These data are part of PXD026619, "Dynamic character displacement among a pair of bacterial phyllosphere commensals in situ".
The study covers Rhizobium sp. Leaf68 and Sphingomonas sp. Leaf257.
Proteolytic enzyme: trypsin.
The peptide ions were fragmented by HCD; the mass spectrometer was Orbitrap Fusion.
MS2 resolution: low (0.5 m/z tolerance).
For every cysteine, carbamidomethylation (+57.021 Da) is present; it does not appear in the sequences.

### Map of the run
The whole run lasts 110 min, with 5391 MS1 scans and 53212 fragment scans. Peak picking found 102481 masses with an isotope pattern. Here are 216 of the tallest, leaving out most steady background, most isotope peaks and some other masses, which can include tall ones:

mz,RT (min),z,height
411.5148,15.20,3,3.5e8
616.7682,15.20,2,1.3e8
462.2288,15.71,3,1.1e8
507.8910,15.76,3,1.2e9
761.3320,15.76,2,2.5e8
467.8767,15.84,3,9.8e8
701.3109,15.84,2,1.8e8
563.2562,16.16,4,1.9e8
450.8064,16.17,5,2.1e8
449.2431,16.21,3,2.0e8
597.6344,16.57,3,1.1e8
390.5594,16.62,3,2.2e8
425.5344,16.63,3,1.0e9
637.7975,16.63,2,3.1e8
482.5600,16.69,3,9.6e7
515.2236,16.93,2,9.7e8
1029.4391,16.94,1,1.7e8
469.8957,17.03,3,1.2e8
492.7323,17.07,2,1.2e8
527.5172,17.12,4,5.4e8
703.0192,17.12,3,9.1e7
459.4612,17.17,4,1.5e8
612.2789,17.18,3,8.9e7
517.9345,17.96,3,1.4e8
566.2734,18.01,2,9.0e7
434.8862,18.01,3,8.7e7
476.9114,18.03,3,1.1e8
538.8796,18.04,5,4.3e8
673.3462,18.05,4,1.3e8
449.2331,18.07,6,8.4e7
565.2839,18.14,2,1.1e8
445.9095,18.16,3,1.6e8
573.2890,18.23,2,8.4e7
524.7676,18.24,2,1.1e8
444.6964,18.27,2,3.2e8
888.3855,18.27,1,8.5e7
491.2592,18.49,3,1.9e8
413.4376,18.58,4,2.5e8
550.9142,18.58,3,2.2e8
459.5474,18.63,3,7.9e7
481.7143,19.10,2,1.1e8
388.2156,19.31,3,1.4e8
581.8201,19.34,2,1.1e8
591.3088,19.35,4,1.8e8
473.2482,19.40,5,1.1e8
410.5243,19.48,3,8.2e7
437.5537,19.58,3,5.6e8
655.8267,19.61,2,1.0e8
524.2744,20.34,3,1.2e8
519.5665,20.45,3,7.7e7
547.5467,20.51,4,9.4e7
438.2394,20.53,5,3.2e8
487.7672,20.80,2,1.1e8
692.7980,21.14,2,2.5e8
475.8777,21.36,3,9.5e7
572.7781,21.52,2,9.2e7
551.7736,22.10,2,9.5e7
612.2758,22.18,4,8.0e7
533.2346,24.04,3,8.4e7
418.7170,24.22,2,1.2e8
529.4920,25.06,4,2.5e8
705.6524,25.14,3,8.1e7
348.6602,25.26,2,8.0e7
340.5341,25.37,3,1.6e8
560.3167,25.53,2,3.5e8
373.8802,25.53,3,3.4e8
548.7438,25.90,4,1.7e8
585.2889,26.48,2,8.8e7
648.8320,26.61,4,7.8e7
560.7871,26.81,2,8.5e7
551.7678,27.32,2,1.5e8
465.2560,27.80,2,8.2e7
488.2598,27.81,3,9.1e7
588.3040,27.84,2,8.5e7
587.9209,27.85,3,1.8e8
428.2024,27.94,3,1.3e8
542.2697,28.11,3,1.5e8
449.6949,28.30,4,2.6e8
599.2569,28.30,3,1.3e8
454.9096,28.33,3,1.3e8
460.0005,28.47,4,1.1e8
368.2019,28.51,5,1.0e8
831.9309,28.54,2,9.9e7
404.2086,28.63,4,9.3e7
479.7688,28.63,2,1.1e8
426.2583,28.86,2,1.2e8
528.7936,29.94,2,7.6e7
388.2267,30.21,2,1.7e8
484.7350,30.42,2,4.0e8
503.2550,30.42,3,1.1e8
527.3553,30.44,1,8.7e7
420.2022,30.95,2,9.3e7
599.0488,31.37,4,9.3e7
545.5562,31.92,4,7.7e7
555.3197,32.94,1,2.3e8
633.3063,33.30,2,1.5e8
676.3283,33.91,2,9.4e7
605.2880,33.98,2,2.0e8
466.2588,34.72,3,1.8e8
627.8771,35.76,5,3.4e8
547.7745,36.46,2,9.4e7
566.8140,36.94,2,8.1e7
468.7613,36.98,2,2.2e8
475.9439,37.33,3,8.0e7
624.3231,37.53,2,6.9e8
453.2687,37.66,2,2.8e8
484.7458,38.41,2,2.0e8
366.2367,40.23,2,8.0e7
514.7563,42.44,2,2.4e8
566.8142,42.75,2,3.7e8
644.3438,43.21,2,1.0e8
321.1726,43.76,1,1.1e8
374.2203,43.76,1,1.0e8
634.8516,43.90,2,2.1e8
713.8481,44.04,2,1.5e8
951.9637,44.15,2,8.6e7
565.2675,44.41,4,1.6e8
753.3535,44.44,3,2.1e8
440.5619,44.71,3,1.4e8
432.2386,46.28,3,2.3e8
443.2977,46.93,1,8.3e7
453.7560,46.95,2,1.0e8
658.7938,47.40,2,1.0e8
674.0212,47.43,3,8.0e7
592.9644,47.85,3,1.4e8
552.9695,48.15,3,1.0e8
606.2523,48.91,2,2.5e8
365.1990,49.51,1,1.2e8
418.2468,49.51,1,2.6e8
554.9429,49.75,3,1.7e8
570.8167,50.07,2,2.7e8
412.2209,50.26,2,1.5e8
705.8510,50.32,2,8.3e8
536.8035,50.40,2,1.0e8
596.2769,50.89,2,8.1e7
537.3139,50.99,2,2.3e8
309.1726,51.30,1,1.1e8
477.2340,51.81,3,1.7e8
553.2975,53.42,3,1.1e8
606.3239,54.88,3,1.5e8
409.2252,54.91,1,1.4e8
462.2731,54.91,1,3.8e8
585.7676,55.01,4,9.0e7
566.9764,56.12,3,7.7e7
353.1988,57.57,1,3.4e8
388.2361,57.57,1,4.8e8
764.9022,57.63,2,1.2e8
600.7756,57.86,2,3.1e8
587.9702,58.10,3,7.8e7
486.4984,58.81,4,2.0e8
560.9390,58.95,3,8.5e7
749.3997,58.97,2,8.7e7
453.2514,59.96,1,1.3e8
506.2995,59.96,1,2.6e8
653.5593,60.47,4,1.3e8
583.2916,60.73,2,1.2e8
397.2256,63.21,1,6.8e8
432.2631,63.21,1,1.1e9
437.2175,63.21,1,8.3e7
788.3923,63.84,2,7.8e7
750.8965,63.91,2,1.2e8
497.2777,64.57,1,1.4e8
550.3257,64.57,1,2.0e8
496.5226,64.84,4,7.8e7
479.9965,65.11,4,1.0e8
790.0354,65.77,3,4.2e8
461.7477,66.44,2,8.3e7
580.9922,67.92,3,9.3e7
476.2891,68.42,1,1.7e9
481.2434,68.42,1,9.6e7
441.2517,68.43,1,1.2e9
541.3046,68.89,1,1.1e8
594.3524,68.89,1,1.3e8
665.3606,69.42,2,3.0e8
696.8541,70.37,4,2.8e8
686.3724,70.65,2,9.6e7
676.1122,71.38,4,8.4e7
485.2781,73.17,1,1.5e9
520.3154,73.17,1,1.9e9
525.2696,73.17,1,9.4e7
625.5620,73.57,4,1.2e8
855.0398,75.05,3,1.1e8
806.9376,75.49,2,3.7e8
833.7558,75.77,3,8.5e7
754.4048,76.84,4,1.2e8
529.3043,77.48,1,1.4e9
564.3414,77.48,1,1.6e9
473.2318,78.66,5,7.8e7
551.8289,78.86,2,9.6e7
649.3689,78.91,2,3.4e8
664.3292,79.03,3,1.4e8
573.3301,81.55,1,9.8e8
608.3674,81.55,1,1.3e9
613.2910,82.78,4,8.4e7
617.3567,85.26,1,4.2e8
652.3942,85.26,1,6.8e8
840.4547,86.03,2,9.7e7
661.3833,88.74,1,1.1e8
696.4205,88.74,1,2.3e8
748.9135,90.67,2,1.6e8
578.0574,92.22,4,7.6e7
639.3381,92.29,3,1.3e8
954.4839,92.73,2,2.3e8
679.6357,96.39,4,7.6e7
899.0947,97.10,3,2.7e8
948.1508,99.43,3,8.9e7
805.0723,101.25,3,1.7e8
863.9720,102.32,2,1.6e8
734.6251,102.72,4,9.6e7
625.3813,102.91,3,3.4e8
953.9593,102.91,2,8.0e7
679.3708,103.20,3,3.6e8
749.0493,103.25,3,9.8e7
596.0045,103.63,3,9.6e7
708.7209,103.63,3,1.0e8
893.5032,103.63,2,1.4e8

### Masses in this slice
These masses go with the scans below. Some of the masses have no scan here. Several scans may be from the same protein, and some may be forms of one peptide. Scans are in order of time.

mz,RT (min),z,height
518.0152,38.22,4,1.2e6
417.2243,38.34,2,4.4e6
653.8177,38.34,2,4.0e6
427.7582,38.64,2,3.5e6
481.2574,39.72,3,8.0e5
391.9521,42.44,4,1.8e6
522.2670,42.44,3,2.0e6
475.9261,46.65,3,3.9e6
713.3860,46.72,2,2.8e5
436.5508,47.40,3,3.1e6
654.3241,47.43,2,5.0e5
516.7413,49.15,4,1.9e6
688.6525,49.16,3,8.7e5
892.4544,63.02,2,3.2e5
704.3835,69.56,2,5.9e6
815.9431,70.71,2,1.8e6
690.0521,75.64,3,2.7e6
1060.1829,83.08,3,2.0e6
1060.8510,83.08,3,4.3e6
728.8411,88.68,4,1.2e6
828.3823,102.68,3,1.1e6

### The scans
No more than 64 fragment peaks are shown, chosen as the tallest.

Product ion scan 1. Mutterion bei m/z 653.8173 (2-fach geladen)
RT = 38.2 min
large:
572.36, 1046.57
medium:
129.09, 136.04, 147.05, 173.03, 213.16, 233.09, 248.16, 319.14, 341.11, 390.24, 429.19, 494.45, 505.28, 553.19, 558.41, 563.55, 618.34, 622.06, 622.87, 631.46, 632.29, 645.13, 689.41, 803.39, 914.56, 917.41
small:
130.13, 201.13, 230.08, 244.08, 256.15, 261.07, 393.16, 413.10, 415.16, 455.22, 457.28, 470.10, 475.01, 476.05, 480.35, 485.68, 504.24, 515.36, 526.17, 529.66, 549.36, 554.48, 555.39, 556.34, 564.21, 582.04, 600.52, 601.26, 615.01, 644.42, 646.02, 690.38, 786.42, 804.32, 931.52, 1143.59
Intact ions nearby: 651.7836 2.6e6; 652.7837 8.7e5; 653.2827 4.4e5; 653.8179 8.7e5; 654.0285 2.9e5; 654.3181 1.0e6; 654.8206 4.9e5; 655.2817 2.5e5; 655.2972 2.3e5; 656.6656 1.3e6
Peak annotations: y1 = 147.05; y2 = 248.16; y3 = 319.14; y4 = 390.24; y5 = 505.28; y7 = 689.41; y8 = 803.39; y9 = 931.52; y10 = 1046.57; y11 2+ = 572.36; b2 = 261.07; b4 = 504.24; b8 = 917.41; y1-H2O = 129.09; y2-H2O = 230.08; y8-NH3 = 786.42; b5-NH3 = 601.26; a2 = 233.09; y6 or b5 = 618.34; precursor-H2O 2+ = 645.13; y7 iso1 = 690.38; y8 iso1 = 804.32
Peptide: YPDQNALDAATK [99%]
From: Phospho-2-dehydro-3-deoxyheptonate aldolase (NS258_08885, A0A147I180, Sphingomonas sanguinis)

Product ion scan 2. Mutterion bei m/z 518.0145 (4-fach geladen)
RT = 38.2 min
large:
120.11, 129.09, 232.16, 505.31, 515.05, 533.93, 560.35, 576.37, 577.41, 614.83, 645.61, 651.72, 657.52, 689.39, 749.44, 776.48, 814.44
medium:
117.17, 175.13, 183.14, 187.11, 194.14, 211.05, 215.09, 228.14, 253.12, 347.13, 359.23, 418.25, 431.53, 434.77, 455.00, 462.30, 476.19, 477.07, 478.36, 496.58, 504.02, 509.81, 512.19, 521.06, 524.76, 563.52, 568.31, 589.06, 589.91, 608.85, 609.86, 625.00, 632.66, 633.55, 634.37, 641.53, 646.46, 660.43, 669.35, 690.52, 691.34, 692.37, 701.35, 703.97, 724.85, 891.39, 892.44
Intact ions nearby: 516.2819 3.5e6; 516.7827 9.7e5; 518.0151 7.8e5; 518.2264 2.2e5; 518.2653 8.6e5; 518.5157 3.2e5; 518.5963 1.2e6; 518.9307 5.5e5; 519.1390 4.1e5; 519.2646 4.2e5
Peak annotations: y1 = 175.13; y2 = 232.16; y3 = 347.13; y4 = 418.25; y5 = 505.31; y5 2+ = 253.12; y6 = 576.37; y7 = 689.39; y8 = 776.48; y9 = 891.39; y10 2+ = 515.05; y16 2+ = 814.44; y18 3+ = 614.83; y19 3+ = 657.52; b2 = 228.14; b11 2+ = 589.91; b19 3+ = 632.66; y7 iso1 = 690.52; y9 iso1 = 892.44
Peptide: VQLTGRGDTIHDSLASAN[+0.9840]GR [99%]
From: AsmA family protein (NS258_03890, A0A147JBE1, Sphingomonas sanguinis)

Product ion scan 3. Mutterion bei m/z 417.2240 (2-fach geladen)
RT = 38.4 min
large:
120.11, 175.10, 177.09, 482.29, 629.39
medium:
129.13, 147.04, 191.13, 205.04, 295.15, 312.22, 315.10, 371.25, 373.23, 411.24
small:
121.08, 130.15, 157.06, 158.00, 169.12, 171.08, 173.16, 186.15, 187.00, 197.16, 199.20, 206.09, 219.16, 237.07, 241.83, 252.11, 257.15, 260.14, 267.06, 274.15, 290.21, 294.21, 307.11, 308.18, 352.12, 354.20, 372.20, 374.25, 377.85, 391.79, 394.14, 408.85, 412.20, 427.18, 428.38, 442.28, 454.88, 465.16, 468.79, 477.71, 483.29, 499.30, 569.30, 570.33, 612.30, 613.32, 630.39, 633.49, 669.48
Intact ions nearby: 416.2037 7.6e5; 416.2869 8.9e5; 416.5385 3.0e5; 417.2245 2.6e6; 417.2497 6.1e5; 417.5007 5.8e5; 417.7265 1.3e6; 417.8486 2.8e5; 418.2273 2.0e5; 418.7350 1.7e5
Peak annotations: y1 = 175.10; y2 = 312.22; y3 = 411.24; y4 = 482.29; y5 = 629.39; y5 2+ = 315.10; b2 = 205.04; b3 = 352.12; y1-H2O = 157.06; y2-H2O = 294.21; y2-NH3 = 295.15; y5-NH3 = 612.30; a2 = 177.09; immonium F = 120.11; y3 iso1 = 412.20; y4 iso1 = 483.29; y5 iso1 = 630.39
Peptide: GFFAVHR [85%]
From: Phospho-2-dehydro-3-deoxyheptonate aldolase (NS258_08885, A0A147I180, Sphingomonas sanguinis)

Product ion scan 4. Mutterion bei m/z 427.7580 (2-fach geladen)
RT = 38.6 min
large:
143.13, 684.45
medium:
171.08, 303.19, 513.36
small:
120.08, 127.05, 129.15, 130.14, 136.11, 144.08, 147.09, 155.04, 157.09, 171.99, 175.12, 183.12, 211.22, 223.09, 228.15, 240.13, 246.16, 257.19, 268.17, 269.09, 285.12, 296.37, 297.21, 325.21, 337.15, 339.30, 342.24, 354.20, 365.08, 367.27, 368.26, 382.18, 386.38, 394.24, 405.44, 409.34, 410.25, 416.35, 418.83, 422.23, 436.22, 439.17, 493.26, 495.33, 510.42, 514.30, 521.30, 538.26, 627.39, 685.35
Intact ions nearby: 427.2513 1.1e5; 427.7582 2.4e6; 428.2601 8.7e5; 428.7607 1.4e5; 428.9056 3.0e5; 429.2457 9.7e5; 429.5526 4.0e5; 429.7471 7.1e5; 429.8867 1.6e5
Peak annotations: y1 = 147.09; y2 = 246.16; y3 = 303.19; y4 = 416.35; y5 = 513.36; y5 2+ = 257.19; y6 = 627.39; y7 = 684.45; b2 = 171.08; y1-H2O = 129.15; y5-H2O = 495.33; b5-NH3 = 422.23; a2 = 143.13; precursor-H2O 2+ = 418.83; y5 iso1 = 514.30; y7 iso1 = 685.35
Peptide: GIGNPIGVK [99%]
From: Phospho-2-dehydro-3-deoxyheptonate aldolase (NS258_08885, A0A147I180, Sphingomonas sanguinis)

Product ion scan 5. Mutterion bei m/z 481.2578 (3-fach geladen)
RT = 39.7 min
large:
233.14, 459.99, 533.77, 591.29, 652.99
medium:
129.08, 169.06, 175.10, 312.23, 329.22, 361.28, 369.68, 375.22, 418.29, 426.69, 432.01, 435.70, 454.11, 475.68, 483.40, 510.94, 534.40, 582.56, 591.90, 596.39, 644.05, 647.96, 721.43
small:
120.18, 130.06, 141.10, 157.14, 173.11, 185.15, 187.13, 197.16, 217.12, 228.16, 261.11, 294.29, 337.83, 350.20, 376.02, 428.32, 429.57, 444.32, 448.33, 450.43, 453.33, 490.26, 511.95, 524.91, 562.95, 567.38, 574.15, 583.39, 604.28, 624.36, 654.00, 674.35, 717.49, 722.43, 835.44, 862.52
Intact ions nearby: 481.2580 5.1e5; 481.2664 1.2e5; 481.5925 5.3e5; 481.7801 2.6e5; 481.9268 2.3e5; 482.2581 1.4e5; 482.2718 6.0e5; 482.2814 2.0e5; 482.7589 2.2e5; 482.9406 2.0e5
Peak annotations: y1 = 175.10; y3 = 329.22; y4 = 428.32; y7 2+ = 369.68; y9 2+ = 483.40; y10 2+ = 533.77; y11 2+ = 591.29; y12 2+ = 647.96; b2 = 261.11; y1-H2O = 157.14; y5-NH3 = 567.38; y7-NH3 = 721.43; y11-H2O 2+ = 582.56; a2 = 233.14; y3-NH3 or y6-H2O 2+ = 312.23; y7-NH3 iso1 = 722.43
Peptide: M[+15.9949]LDTLNPGRVPGR [99%]
From: Phospho-2-dehydro-3-deoxyheptonate aldolase (NS258_08885, A0A147I180, Sphingomonas sanguinis)

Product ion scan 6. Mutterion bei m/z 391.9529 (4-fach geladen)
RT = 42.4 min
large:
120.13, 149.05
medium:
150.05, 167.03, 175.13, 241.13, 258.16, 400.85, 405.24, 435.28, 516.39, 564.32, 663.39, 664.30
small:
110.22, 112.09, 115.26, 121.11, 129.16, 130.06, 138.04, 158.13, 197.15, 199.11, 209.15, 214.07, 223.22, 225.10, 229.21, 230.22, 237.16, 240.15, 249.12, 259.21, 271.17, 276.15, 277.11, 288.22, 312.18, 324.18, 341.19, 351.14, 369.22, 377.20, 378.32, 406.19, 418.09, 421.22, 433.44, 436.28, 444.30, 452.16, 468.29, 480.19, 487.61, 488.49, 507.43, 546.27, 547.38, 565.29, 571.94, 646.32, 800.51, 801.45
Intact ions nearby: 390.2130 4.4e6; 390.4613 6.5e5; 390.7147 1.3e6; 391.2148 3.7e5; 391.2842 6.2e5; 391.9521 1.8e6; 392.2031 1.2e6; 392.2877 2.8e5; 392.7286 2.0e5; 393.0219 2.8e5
Peak annotations: y1 = 175.13; y2 = 288.22; y3 = 435.28; y4 = 564.32; y5 = 663.39; y6 = 800.51; y6 2+ = 400.85; y7 2+ = 444.30; y9 2+ = 516.39; b2 = 258.16; b3 = 405.24; y1-NH3 = 158.13; y2-NH3 = 271.17; y4-H2O = 546.27; b2-H2O = 240.15; b2-NH3 = 241.13; a3 = 377.20; immonium F = 120.13; b3 iso1 = 406.19; y3 iso1 = 436.28; y4 iso1 = 565.29; y5 iso1 = 664.30; y6 iso1 = 801.45
Peptide: TRFEGSSHVEFLR [99%]
From: Phospho-2-dehydro-3-deoxyheptonate aldolase (NS258_08885, A0A147I180, Sphingomonas sanguinis)

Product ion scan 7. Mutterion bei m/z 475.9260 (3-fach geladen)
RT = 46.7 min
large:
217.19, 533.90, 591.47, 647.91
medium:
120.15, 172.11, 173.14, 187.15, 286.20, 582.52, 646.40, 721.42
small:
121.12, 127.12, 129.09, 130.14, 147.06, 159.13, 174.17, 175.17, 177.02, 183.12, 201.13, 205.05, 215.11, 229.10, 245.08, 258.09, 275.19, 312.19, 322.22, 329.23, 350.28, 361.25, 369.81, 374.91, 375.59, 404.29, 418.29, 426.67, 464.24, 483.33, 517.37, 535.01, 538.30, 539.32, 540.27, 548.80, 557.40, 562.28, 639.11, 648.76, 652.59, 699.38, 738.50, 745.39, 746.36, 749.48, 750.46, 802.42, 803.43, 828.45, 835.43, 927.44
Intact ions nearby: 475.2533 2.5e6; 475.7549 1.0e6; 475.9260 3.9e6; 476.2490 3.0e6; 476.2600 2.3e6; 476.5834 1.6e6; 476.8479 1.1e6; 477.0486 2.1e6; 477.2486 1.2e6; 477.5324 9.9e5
Relative to scan 5, this peptide measures about 16.00 Da lighter. The peaks in common include scan 5's y1, y3, y7 2+, y9 2+, y10 2+, y11 2+ and y12 2+. Moved by the same mass: that scan's b2 to 245.08.
Peak annotations: y1 = 175.17; y3 = 329.23; y7 = 738.50; y7 2+ = 369.81; y9 2+ = 483.33; y10 2+ = 533.90; y11 2+ = 591.47; y12 2+ = 647.91; b2 = 245.08; y7-NH3 = 721.42; y11-H2O 2+ = 582.52; a2 = 217.19
Peptide: MLDTLNPGRVPGR [99%]
From: Phospho-2-dehydro-3-deoxyheptonate aldolase (NS258_08885, A0A147I180, Sphingomonas sanguinis)

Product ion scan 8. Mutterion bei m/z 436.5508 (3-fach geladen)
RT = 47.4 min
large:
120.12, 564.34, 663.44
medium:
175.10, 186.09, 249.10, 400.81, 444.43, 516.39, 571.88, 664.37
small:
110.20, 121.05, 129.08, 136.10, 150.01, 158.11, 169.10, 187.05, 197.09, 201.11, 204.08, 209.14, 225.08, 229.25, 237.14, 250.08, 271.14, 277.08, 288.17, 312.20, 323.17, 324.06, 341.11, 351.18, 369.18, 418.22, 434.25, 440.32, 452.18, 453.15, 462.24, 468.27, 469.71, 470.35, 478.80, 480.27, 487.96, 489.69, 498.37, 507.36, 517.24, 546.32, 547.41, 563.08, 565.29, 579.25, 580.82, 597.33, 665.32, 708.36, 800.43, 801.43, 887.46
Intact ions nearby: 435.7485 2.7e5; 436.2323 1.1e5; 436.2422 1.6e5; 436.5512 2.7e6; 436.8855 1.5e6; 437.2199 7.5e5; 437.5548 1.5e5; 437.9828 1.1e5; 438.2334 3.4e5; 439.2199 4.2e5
Relative to scan 6, the neutral mass is about 257.15 Da lighter. Recurring here: that scan's y1, y2, y4, y5, y6, y6 2+, y7 2+ and y9 2+.
Peak annotations: y1 = 175.10; y2 = 288.17; y4 = 564.34; y5 = 663.44; y6 = 800.43; y6 2+ = 400.81; y7 = 887.46; y7 2+ = 444.43; y8 2+ = 487.96; y9 2+ = 516.39; y10 2+ = 580.82; b2 = 277.08; y1-NH3 = 158.11; y2-NH3 = 271.14; y3-NH3 = 418.22; y4-H2O = 546.32; y10-H2O 2+ = 571.88; a2 = 249.10; immonium H = 110.20; immonium F = 120.12; y4 iso1 = 565.29; y5 iso1 = 664.37; y6 iso1 = 801.43
Peptide: FEGSSHVEFLR [99%]
From: Phospho-2-dehydro-3-deoxyheptonate aldolase (NS258_08885, A0A147I180, Sphingomonas sanguinis)

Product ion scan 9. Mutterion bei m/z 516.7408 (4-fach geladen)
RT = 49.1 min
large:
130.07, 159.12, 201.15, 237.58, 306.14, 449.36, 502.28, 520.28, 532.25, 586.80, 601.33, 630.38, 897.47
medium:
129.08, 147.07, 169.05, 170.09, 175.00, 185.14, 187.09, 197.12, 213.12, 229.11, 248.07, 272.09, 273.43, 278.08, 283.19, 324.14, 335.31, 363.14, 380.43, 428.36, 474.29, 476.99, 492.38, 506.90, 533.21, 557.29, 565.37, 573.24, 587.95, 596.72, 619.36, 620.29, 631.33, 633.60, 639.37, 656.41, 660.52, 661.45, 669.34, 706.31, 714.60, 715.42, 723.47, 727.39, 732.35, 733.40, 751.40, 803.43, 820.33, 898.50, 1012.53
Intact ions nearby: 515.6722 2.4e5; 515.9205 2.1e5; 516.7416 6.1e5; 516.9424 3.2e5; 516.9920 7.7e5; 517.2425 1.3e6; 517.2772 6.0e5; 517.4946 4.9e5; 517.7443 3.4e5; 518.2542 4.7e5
Peak annotations: y1 = 147.07; y5 = 532.25; y6 = 669.34; y6 2+ = 335.31; y8 = 897.47; y8 2+ = 449.36; y9 = 1012.53; y9 2+ = 506.90; y10 2+ = 586.80; y11 2+ = 630.38; y12 2+ = 723.47; b2 = 187.09; b3 = 324.14; b5 = 520.28; b6 = 619.36; y1-H2O = 129.08; b2-H2O = 169.05; b3-H2O = 306.14; b5-H2O = 502.28; b6-H2O = 601.33; immonium W = 159.12; y5 iso1 = 533.21; b6 iso1 = 620.29; y8 iso1 = 898.50
Peptide: EGHPVVWSCDPMHGNTIK [99%]
From: Phospho-2-dehydro-3-deoxyheptonate aldolase (NS258_08885, A0A147I180, Sphingomonas sanguinis)

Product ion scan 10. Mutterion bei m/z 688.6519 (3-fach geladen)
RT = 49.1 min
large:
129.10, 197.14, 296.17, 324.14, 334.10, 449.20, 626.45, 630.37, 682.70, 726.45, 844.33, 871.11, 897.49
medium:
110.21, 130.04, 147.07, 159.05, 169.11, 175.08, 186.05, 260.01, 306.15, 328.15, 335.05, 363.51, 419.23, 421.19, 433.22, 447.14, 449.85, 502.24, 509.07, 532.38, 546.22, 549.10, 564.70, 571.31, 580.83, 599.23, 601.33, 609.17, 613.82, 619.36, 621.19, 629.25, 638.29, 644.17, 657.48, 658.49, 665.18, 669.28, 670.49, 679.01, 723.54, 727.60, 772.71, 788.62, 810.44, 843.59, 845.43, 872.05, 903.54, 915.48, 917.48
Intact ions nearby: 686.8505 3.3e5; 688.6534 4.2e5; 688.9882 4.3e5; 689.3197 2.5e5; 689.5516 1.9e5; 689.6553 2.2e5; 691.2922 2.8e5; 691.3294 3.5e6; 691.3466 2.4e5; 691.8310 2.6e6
The same neutral mass as scan 9, at another charge and at about the same time. Recurring here: scan 9's b3, b6, y1, y5, y6, y8, y11 2+ and y12 2+.
Peak annotations: y1 = 147.07; y5 = 532.38; y6 = 669.28; y8 = 897.49; y11 2+ = 630.37; y12 2+ = 723.54; y15 2+ = 871.11; b3 = 324.14; b4 = 421.19; b6 = 619.36; y1-H2O = 129.10; b2-H2O = 169.11; b3-H2O = 306.15; b5-H2O = 502.24; b6-H2O = 601.33; a3 = 296.17; precursor-H2O 3+ = 682.70; immonium H = 110.21
Peptide: EGHPVVWSCDPMHGNTIK [99%]
From: Phospho-2-dehydro-3-deoxyheptonate aldolase (NS258_08885, A0A147I180, Sphingomonas sanguinis)

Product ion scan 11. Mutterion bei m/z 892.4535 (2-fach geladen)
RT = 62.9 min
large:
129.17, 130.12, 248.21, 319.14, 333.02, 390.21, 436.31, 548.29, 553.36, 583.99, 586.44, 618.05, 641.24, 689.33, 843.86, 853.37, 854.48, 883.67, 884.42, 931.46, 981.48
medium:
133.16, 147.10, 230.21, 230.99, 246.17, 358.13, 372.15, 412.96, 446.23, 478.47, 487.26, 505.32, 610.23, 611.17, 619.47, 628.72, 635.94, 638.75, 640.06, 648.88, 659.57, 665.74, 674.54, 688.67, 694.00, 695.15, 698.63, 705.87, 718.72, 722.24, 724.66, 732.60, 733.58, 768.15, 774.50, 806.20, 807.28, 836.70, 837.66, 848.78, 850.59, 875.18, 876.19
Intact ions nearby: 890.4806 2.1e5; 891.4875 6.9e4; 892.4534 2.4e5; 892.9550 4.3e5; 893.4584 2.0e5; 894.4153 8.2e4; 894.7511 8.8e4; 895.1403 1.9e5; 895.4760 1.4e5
Relative to scan 1, the neutral mass is about 477.27 Da heavier. Recurring here: that scan's y1, y2, y3, y4, y5, y7 and y9. Shifted by that mass: that scan's b4 to 981.48 (b8 here).
Peak annotations: y1 = 147.10; y2 = 248.21; y3 = 319.14; y4 = 390.21; y5 = 505.32; y7 = 689.33; y9 = 931.46; b5 = 641.24; b7 = 853.37; b8 = 981.48; b9 2+ = 548.29; b10 2+ = 583.99; y4-H2O = 372.15; y5-H2O = 487.26; precursor-H2O 2+ = 883.67; b7 iso1 = 854.48
Peptide: [-17.0265]-QLPRYPDQNALDAATK [99%]
From: Phospho-2-dehydro-3-deoxyheptonate aldolase (NS258_08885, A0A147I180, Sphingomonas sanguinis)

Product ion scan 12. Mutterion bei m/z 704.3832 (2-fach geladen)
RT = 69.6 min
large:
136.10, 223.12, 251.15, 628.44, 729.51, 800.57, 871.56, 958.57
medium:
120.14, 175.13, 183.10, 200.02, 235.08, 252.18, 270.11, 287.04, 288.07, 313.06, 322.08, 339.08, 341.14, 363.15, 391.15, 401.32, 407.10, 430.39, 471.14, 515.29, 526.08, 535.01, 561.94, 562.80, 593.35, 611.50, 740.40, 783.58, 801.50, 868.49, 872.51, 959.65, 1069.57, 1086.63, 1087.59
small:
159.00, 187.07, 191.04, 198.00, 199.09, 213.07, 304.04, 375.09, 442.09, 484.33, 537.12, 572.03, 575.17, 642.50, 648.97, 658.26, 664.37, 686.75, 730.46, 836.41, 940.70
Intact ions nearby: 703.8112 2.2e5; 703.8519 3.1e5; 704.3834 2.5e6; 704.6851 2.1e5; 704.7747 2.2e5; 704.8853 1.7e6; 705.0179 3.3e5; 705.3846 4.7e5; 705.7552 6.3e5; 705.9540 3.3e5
Peak annotations: y1 = 175.13; y3 = 401.32; y4 = 515.29; y5 = 628.44; y6 = 729.51; y7 = 800.57; y8 = 871.56; y9 = 958.57; y10 = 1086.63; b2 = 251.15; b3 = 322.08; b5 = 537.12; y5-NH3 = 611.50; y7-NH3 = 783.58; y9-H2O = 940.70; y10-NH3 = 1069.57; y10-H2O 2+ = 535.01; b3-H2O = 304.04; a2 = 223.12; immonium Y = 136.10; y6 iso1 = 730.46; y7 iso1 = 801.50; y8 iso1 = 872.51; y9 iso1 = 959.65; y10 iso1 = 1087.59
Peptide: SYAQSAATLNLLR [99%]
From: Phospho-2-dehydro-3-deoxyheptonate aldolase (NS258_08885, A0A147I180, Sphingomonas sanguinis)

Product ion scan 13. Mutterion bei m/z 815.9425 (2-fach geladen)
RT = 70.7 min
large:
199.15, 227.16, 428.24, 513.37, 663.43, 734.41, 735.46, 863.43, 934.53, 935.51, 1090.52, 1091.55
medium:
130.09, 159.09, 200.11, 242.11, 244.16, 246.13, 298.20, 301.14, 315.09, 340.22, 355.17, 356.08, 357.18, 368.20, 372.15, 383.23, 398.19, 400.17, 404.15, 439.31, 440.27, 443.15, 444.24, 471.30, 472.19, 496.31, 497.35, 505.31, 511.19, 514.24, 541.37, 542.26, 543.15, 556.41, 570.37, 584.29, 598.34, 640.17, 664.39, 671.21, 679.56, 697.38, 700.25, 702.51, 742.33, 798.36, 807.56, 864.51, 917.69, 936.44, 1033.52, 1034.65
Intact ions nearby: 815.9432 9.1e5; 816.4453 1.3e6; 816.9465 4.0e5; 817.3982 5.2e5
Peak annotations: y2 = 246.13; y4 = 404.15; y5 = 505.31; y7 = 663.43; y8 = 734.41; y8 2+ = 368.20; y9 = 863.43; y10 = 934.53; y11 = 1033.52; y12 = 1090.52; b2 = 227.16; b3 = 298.20; b4 = 355.17; b5 = 541.37; b6 = 598.34; b7 = 697.38; y1-NH3 = 130.09; a2 = 199.15; a6 = 570.37; immonium W = 159.09; y10 iso1 = 935.51; y11 iso1 = 1034.65
Peptide: LLAGWGVAEAGTTGTVK [99%]
From: AsmA family protein (NS258_03890, A0A147JBE1, Sphingomonas sanguinis)

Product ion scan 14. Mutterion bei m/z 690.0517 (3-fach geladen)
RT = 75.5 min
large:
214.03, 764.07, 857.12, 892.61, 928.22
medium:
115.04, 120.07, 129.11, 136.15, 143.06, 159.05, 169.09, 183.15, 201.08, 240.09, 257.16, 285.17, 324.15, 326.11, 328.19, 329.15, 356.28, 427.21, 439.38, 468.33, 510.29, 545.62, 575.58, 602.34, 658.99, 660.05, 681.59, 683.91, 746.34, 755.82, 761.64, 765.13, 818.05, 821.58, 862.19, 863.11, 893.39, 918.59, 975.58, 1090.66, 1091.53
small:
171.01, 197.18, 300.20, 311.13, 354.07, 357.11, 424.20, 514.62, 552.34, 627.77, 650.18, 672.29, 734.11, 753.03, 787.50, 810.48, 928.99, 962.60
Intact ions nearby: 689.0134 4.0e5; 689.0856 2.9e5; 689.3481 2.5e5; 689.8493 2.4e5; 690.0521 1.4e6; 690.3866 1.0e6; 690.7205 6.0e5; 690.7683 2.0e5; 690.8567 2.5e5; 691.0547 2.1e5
Peak annotations: y7 = 787.50; y9 = 975.58; y10 = 1090.66; y11 2+ = 602.34; y12 2+ = 658.99; y14 2+ = 764.07; y15 2+ = 821.58; y16 2+ = 857.12; y17 2+ = 892.61; y18 2+ = 928.22; b2 = 115.04; b4 = 285.17; b5 = 356.28; b6 = 427.21; b10-H2O 2+ = 424.20; a4 = 257.16; a5 = 328.19; b3 or y2-H2O = 214.03; y10 2+ or y5 = 545.62; y10 iso1 = 1091.53
Peptide: GGVAAADPILIDTSKNVITGR [99%]
From: AsmA family protein (NS258_03890, A0A147JBE1, Sphingomonas sanguinis)

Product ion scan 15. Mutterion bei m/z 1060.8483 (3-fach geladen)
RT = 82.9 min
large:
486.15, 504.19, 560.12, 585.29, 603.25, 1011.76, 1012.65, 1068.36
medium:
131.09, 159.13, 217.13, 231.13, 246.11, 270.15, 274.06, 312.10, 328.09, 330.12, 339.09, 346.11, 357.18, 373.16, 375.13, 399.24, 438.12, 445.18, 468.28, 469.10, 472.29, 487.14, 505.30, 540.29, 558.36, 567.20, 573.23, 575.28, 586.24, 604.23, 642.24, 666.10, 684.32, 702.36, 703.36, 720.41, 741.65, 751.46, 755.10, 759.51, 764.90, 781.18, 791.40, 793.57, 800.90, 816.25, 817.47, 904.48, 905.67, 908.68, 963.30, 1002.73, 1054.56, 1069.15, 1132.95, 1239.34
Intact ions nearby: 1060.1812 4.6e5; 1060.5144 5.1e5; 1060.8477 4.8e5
Peak annotations: y2 = 246.11; y4 = 472.29; y5 = 573.23; y6 = 720.41; y7 = 791.40; y8 = 904.48; y18 2+ = 1011.76; y19 2+ = 1068.36; y20 2+ = 1132.95; b2 = 159.13; b3 = 274.06; b5 = 504.19; b6 = 603.25; b7 = 702.36; b9 = 816.25; y6-NH3 = 703.36; b5-H2O = 486.15; b6-H2O = 585.29; b7-H2O = 684.32; a2 = 131.09; a6 = 575.28; b4-H2O or y3-H2O = 357.18; b4 or y3 = 375.13; precursor-H2O 3+ = 1054.56; b5-H2O iso1 = 487.14; b5 iso1 = 505.30; b6-H2O iso1 = 586.24; b6 iso1 = 604.23; y8 iso1 = 905.67
Peptide: SADTEVVGGVELPSYRGDN[+0.9840]VNDIAFTPEAR with an M+1 precursor [40%] / SADTEVVGGVELPSYRGDNVNDIAFTPEAR with an M+2 precursor [30%] / SADTEVVGGVELPSYRGDNVN[+0.9840]DIAFTPEAR with an M+1 precursor [20%]
From: Phospho-2-dehydro-3-deoxyheptonate aldolase (NS258_08885, A0A147I180, Sphingomonas sanguinis)

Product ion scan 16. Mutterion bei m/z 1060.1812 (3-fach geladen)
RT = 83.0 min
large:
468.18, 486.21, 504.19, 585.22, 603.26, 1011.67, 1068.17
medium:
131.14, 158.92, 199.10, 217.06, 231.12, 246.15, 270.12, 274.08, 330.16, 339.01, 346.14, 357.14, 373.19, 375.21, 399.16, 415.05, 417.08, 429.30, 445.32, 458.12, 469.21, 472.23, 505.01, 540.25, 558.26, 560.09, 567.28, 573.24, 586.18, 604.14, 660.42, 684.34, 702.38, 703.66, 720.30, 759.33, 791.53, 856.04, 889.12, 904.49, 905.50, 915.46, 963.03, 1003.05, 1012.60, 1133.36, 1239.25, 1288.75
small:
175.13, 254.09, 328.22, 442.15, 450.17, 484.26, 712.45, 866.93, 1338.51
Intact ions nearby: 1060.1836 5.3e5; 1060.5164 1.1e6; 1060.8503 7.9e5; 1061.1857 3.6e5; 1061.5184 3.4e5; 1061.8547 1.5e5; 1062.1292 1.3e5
Peak annotations: y1 = 175.13; y2 = 246.15; y3 = 375.21; y4 = 472.23; y5 = 573.24; y6 = 720.30; y7 = 791.53; y8 = 904.49; y10 2+ = 567.28; y17 2+ = 963.03; y18 2+ = 1011.67; y19 2+ = 1068.17; y19 3+ = 712.45; y23 2+ = 1239.25; y24 2+ = 1288.75; y25 2+ = 1338.51; b3 = 274.08; b5 = 504.19; b6 = 603.26; b8 = 759.33; b10 = 915.46; b5-H2O = 486.21; b6-H2O = 585.22; b7-H2O = 684.34; a2 = 131.14; b4-H2O or y3-H2O = 357.14; b7 or y6-H2O = 702.38; b5 iso1 = 505.01; b6-H2O iso1 = 586.18; b6 iso1 = 604.14; y8 iso1 = 905.50
Peptide: SADTEVVGGVELPSYRGDNVNDIAFTPEAR [99%]
From: Phospho-2-dehydro-3-deoxyheptonate aldolase (NS258_08885, A0A147I180, Sphingomonas sanguinis)

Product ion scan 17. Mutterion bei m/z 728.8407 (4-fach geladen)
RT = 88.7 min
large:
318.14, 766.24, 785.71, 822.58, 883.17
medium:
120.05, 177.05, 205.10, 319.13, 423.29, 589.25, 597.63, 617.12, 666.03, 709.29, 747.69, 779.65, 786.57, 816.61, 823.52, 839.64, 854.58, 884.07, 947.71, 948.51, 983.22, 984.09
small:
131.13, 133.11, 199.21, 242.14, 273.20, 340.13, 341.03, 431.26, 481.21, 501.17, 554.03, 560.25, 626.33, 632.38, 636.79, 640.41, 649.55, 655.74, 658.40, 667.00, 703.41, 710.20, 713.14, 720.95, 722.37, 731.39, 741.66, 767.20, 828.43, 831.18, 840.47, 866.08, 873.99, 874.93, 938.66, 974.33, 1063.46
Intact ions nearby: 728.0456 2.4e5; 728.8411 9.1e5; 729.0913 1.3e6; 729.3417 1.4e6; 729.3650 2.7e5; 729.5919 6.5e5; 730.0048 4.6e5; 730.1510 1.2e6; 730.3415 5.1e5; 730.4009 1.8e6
Peak annotations: y3 = 423.29; y10 2+ = 597.63; y11 2+ = 666.03; y13 2+ = 766.24; y14 2+ = 839.64; y15 2+ = 883.17; y15 3+ = 589.25; y16 2+ = 947.71; y17 2+ = 983.22; y18 3+ = 709.29; y19 3+ = 747.69; y21 3+ = 785.71; b2 = 205.10; b3 = 318.14; b4 = 431.26; a2 = 177.05; immonium F = 120.05
Peptide: GFLLQGGDCAESFAEHSANNIRDTFR [99%]
From: Phospho-2-dehydro-3-deoxyheptonate aldolase (NS258_08885, A0A147I180, Sphingomonas sanguinis)

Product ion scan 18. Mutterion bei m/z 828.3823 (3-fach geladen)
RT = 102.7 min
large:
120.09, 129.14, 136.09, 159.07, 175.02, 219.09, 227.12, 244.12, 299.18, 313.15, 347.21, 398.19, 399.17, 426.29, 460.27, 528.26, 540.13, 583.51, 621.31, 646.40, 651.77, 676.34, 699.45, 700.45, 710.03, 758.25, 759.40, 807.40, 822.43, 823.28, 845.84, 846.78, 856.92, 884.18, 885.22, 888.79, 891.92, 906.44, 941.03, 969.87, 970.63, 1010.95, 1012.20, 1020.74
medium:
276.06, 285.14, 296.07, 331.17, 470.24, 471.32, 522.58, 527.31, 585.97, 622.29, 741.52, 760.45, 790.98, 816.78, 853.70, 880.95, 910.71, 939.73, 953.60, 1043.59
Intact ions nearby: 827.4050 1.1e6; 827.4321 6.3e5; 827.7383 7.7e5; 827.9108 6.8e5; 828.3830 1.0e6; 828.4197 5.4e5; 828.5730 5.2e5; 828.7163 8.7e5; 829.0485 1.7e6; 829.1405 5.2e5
Peak annotations: y1 = 175.02; y3 = 347.21; y4 = 460.27; y5 = 646.40; y6 = 759.40; y7 = 906.44; y8 = 1043.59; y8 2+ = 522.58; y11 2+ = 651.77; y13 2+ = 790.98; y14 2+ = 884.18; y16 2+ = 969.87; y17 2+ = 1020.74; b2 = 244.12; b3 = 331.17; b3-H2O = 313.15; y6-H2O or y19-H2O 3+ = 741.52; precursor-H2O 3+ = 822.43; immonium F = 120.09; immonium Y = 136.09; immonium W = 159.07; y6 iso1 = 760.45
Peptide: QDSLTGDWYDTSAHFLWIGDR [99%]
From: Phospho-2-dehydro-3-deoxyheptonate aldolase (NS258_08885, A0A147I180, Sphingomonas sanguinis)

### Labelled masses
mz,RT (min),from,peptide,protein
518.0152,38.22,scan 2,VQLTGRGDTIHDSLASAN[+0.9840]GR,AsmA family protein (A0A147JBE1)
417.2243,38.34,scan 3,GFFAVHR,Phospho-2-dehydro-3-deoxyheptonate aldolase (A0A147I180)
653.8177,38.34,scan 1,YPDQNALDAATK,Phospho-2-dehydro-3-deoxyheptonate aldolase (A0A147I180)
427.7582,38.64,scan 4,GIGNPIGVK,Phospho-2-dehydro-3-deoxyheptonate aldolase (A0A147I180)
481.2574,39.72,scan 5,M[+15.9949]LDTLNPGRVPGR,Phospho-2-dehydro-3-deoxyheptonate aldolase (A0A147I180)
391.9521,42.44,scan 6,TRFEGSSHVEFLR,Phospho-2-dehydro-3-deoxyheptonate aldolase (A0A147I180)
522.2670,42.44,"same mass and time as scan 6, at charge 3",TRFEGSSHVEFLR,Phospho-2-dehydro-3-deoxyheptonate aldolase (A0A147I180)
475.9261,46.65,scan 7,MLDTLNPGRVPGR,Phospho-2-dehydro-3-deoxyheptonate aldolase (A0A147I180)
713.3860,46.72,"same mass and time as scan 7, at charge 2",MLDTLNPGRVPGR,Phospho-2-dehydro-3-deoxyheptonate aldolase (A0A147I180)
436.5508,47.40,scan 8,FEGSSHVEFLR,Phospho-2-dehydro-3-deoxyheptonate aldolase (A0A147I180)
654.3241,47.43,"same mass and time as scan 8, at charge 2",FEGSSHVEFLR,Phospho-2-dehydro-3-deoxyheptonate aldolase (A0A147I180)
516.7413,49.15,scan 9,EGHPVVWSCDPMHGNTIK,Phospho-2-dehydro-3-deoxyheptonate aldolase (A0A147I180)
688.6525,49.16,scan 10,EGHPVVWSCDPMHGNTIK,Phospho-2-dehydro-3-deoxyheptonate aldolase (A0A147I180)
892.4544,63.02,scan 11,[-17.0265]-QLPRYPDQNALDAATK,Phospho-2-dehydro-3-deoxyheptonate aldolase (A0A147I180)
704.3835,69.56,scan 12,SYAQSAATLNLLR,Phospho-2-dehydro-3-deoxyheptonate aldolase (A0A147I180)
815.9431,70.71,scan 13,LLAGWGVAEAGTTGTVK,AsmA family protein (A0A147JBE1)
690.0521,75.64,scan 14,GGVAAADPILIDTSKNVITGR,AsmA family protein (A0A147JBE1)
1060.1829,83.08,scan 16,SADTEVVGGVELPSYRGDNVNDIAFTPEAR,Phospho-2-dehydro-3-deoxyheptonate aldolase (A0A147I180)
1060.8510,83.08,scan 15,SADTEVVGGVELPSYRGDN[+0.9840]VNDIAFTPEAR with an M+1 precursor (uncertain),Phospho-2-dehydro-3-deoxyheptonate aldolase (A0A147I180)
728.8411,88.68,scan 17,GFLLQGGDCAESFAEHSANNIRDTFR,Phospho-2-dehydro-3-deoxyheptonate aldolase (A0A147I180)
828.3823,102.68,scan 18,QDSLTGDWYDTSAHFLWIGDR,Phospho-2-dehydro-3-deoxyheptonate aldolase (A0A147I180)

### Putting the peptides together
- Scans 1, 3, 4, 5, 6, 7, 8, 9, 10, 11, 12, 15, 16, 17 and 18: 12 peptides of Phospho-2-dehydro-3-deoxyheptonate aldolase (NS258_08885, A0A147I180, Sphingomonas sanguinis). These scans cover residues 17-32, 61-86, 118-147, 157-169, 249-291, 304-316, 342-359 and 378-384 of its 457 residues.
- Scans 2, 13 and 14: 3 peptides of AsmA family protein (NS258_03890, A0A147JBE1, Sphingomonas sanguinis). These scans cover residues 462-478, 481-500 and 551-571 of its 705 residues.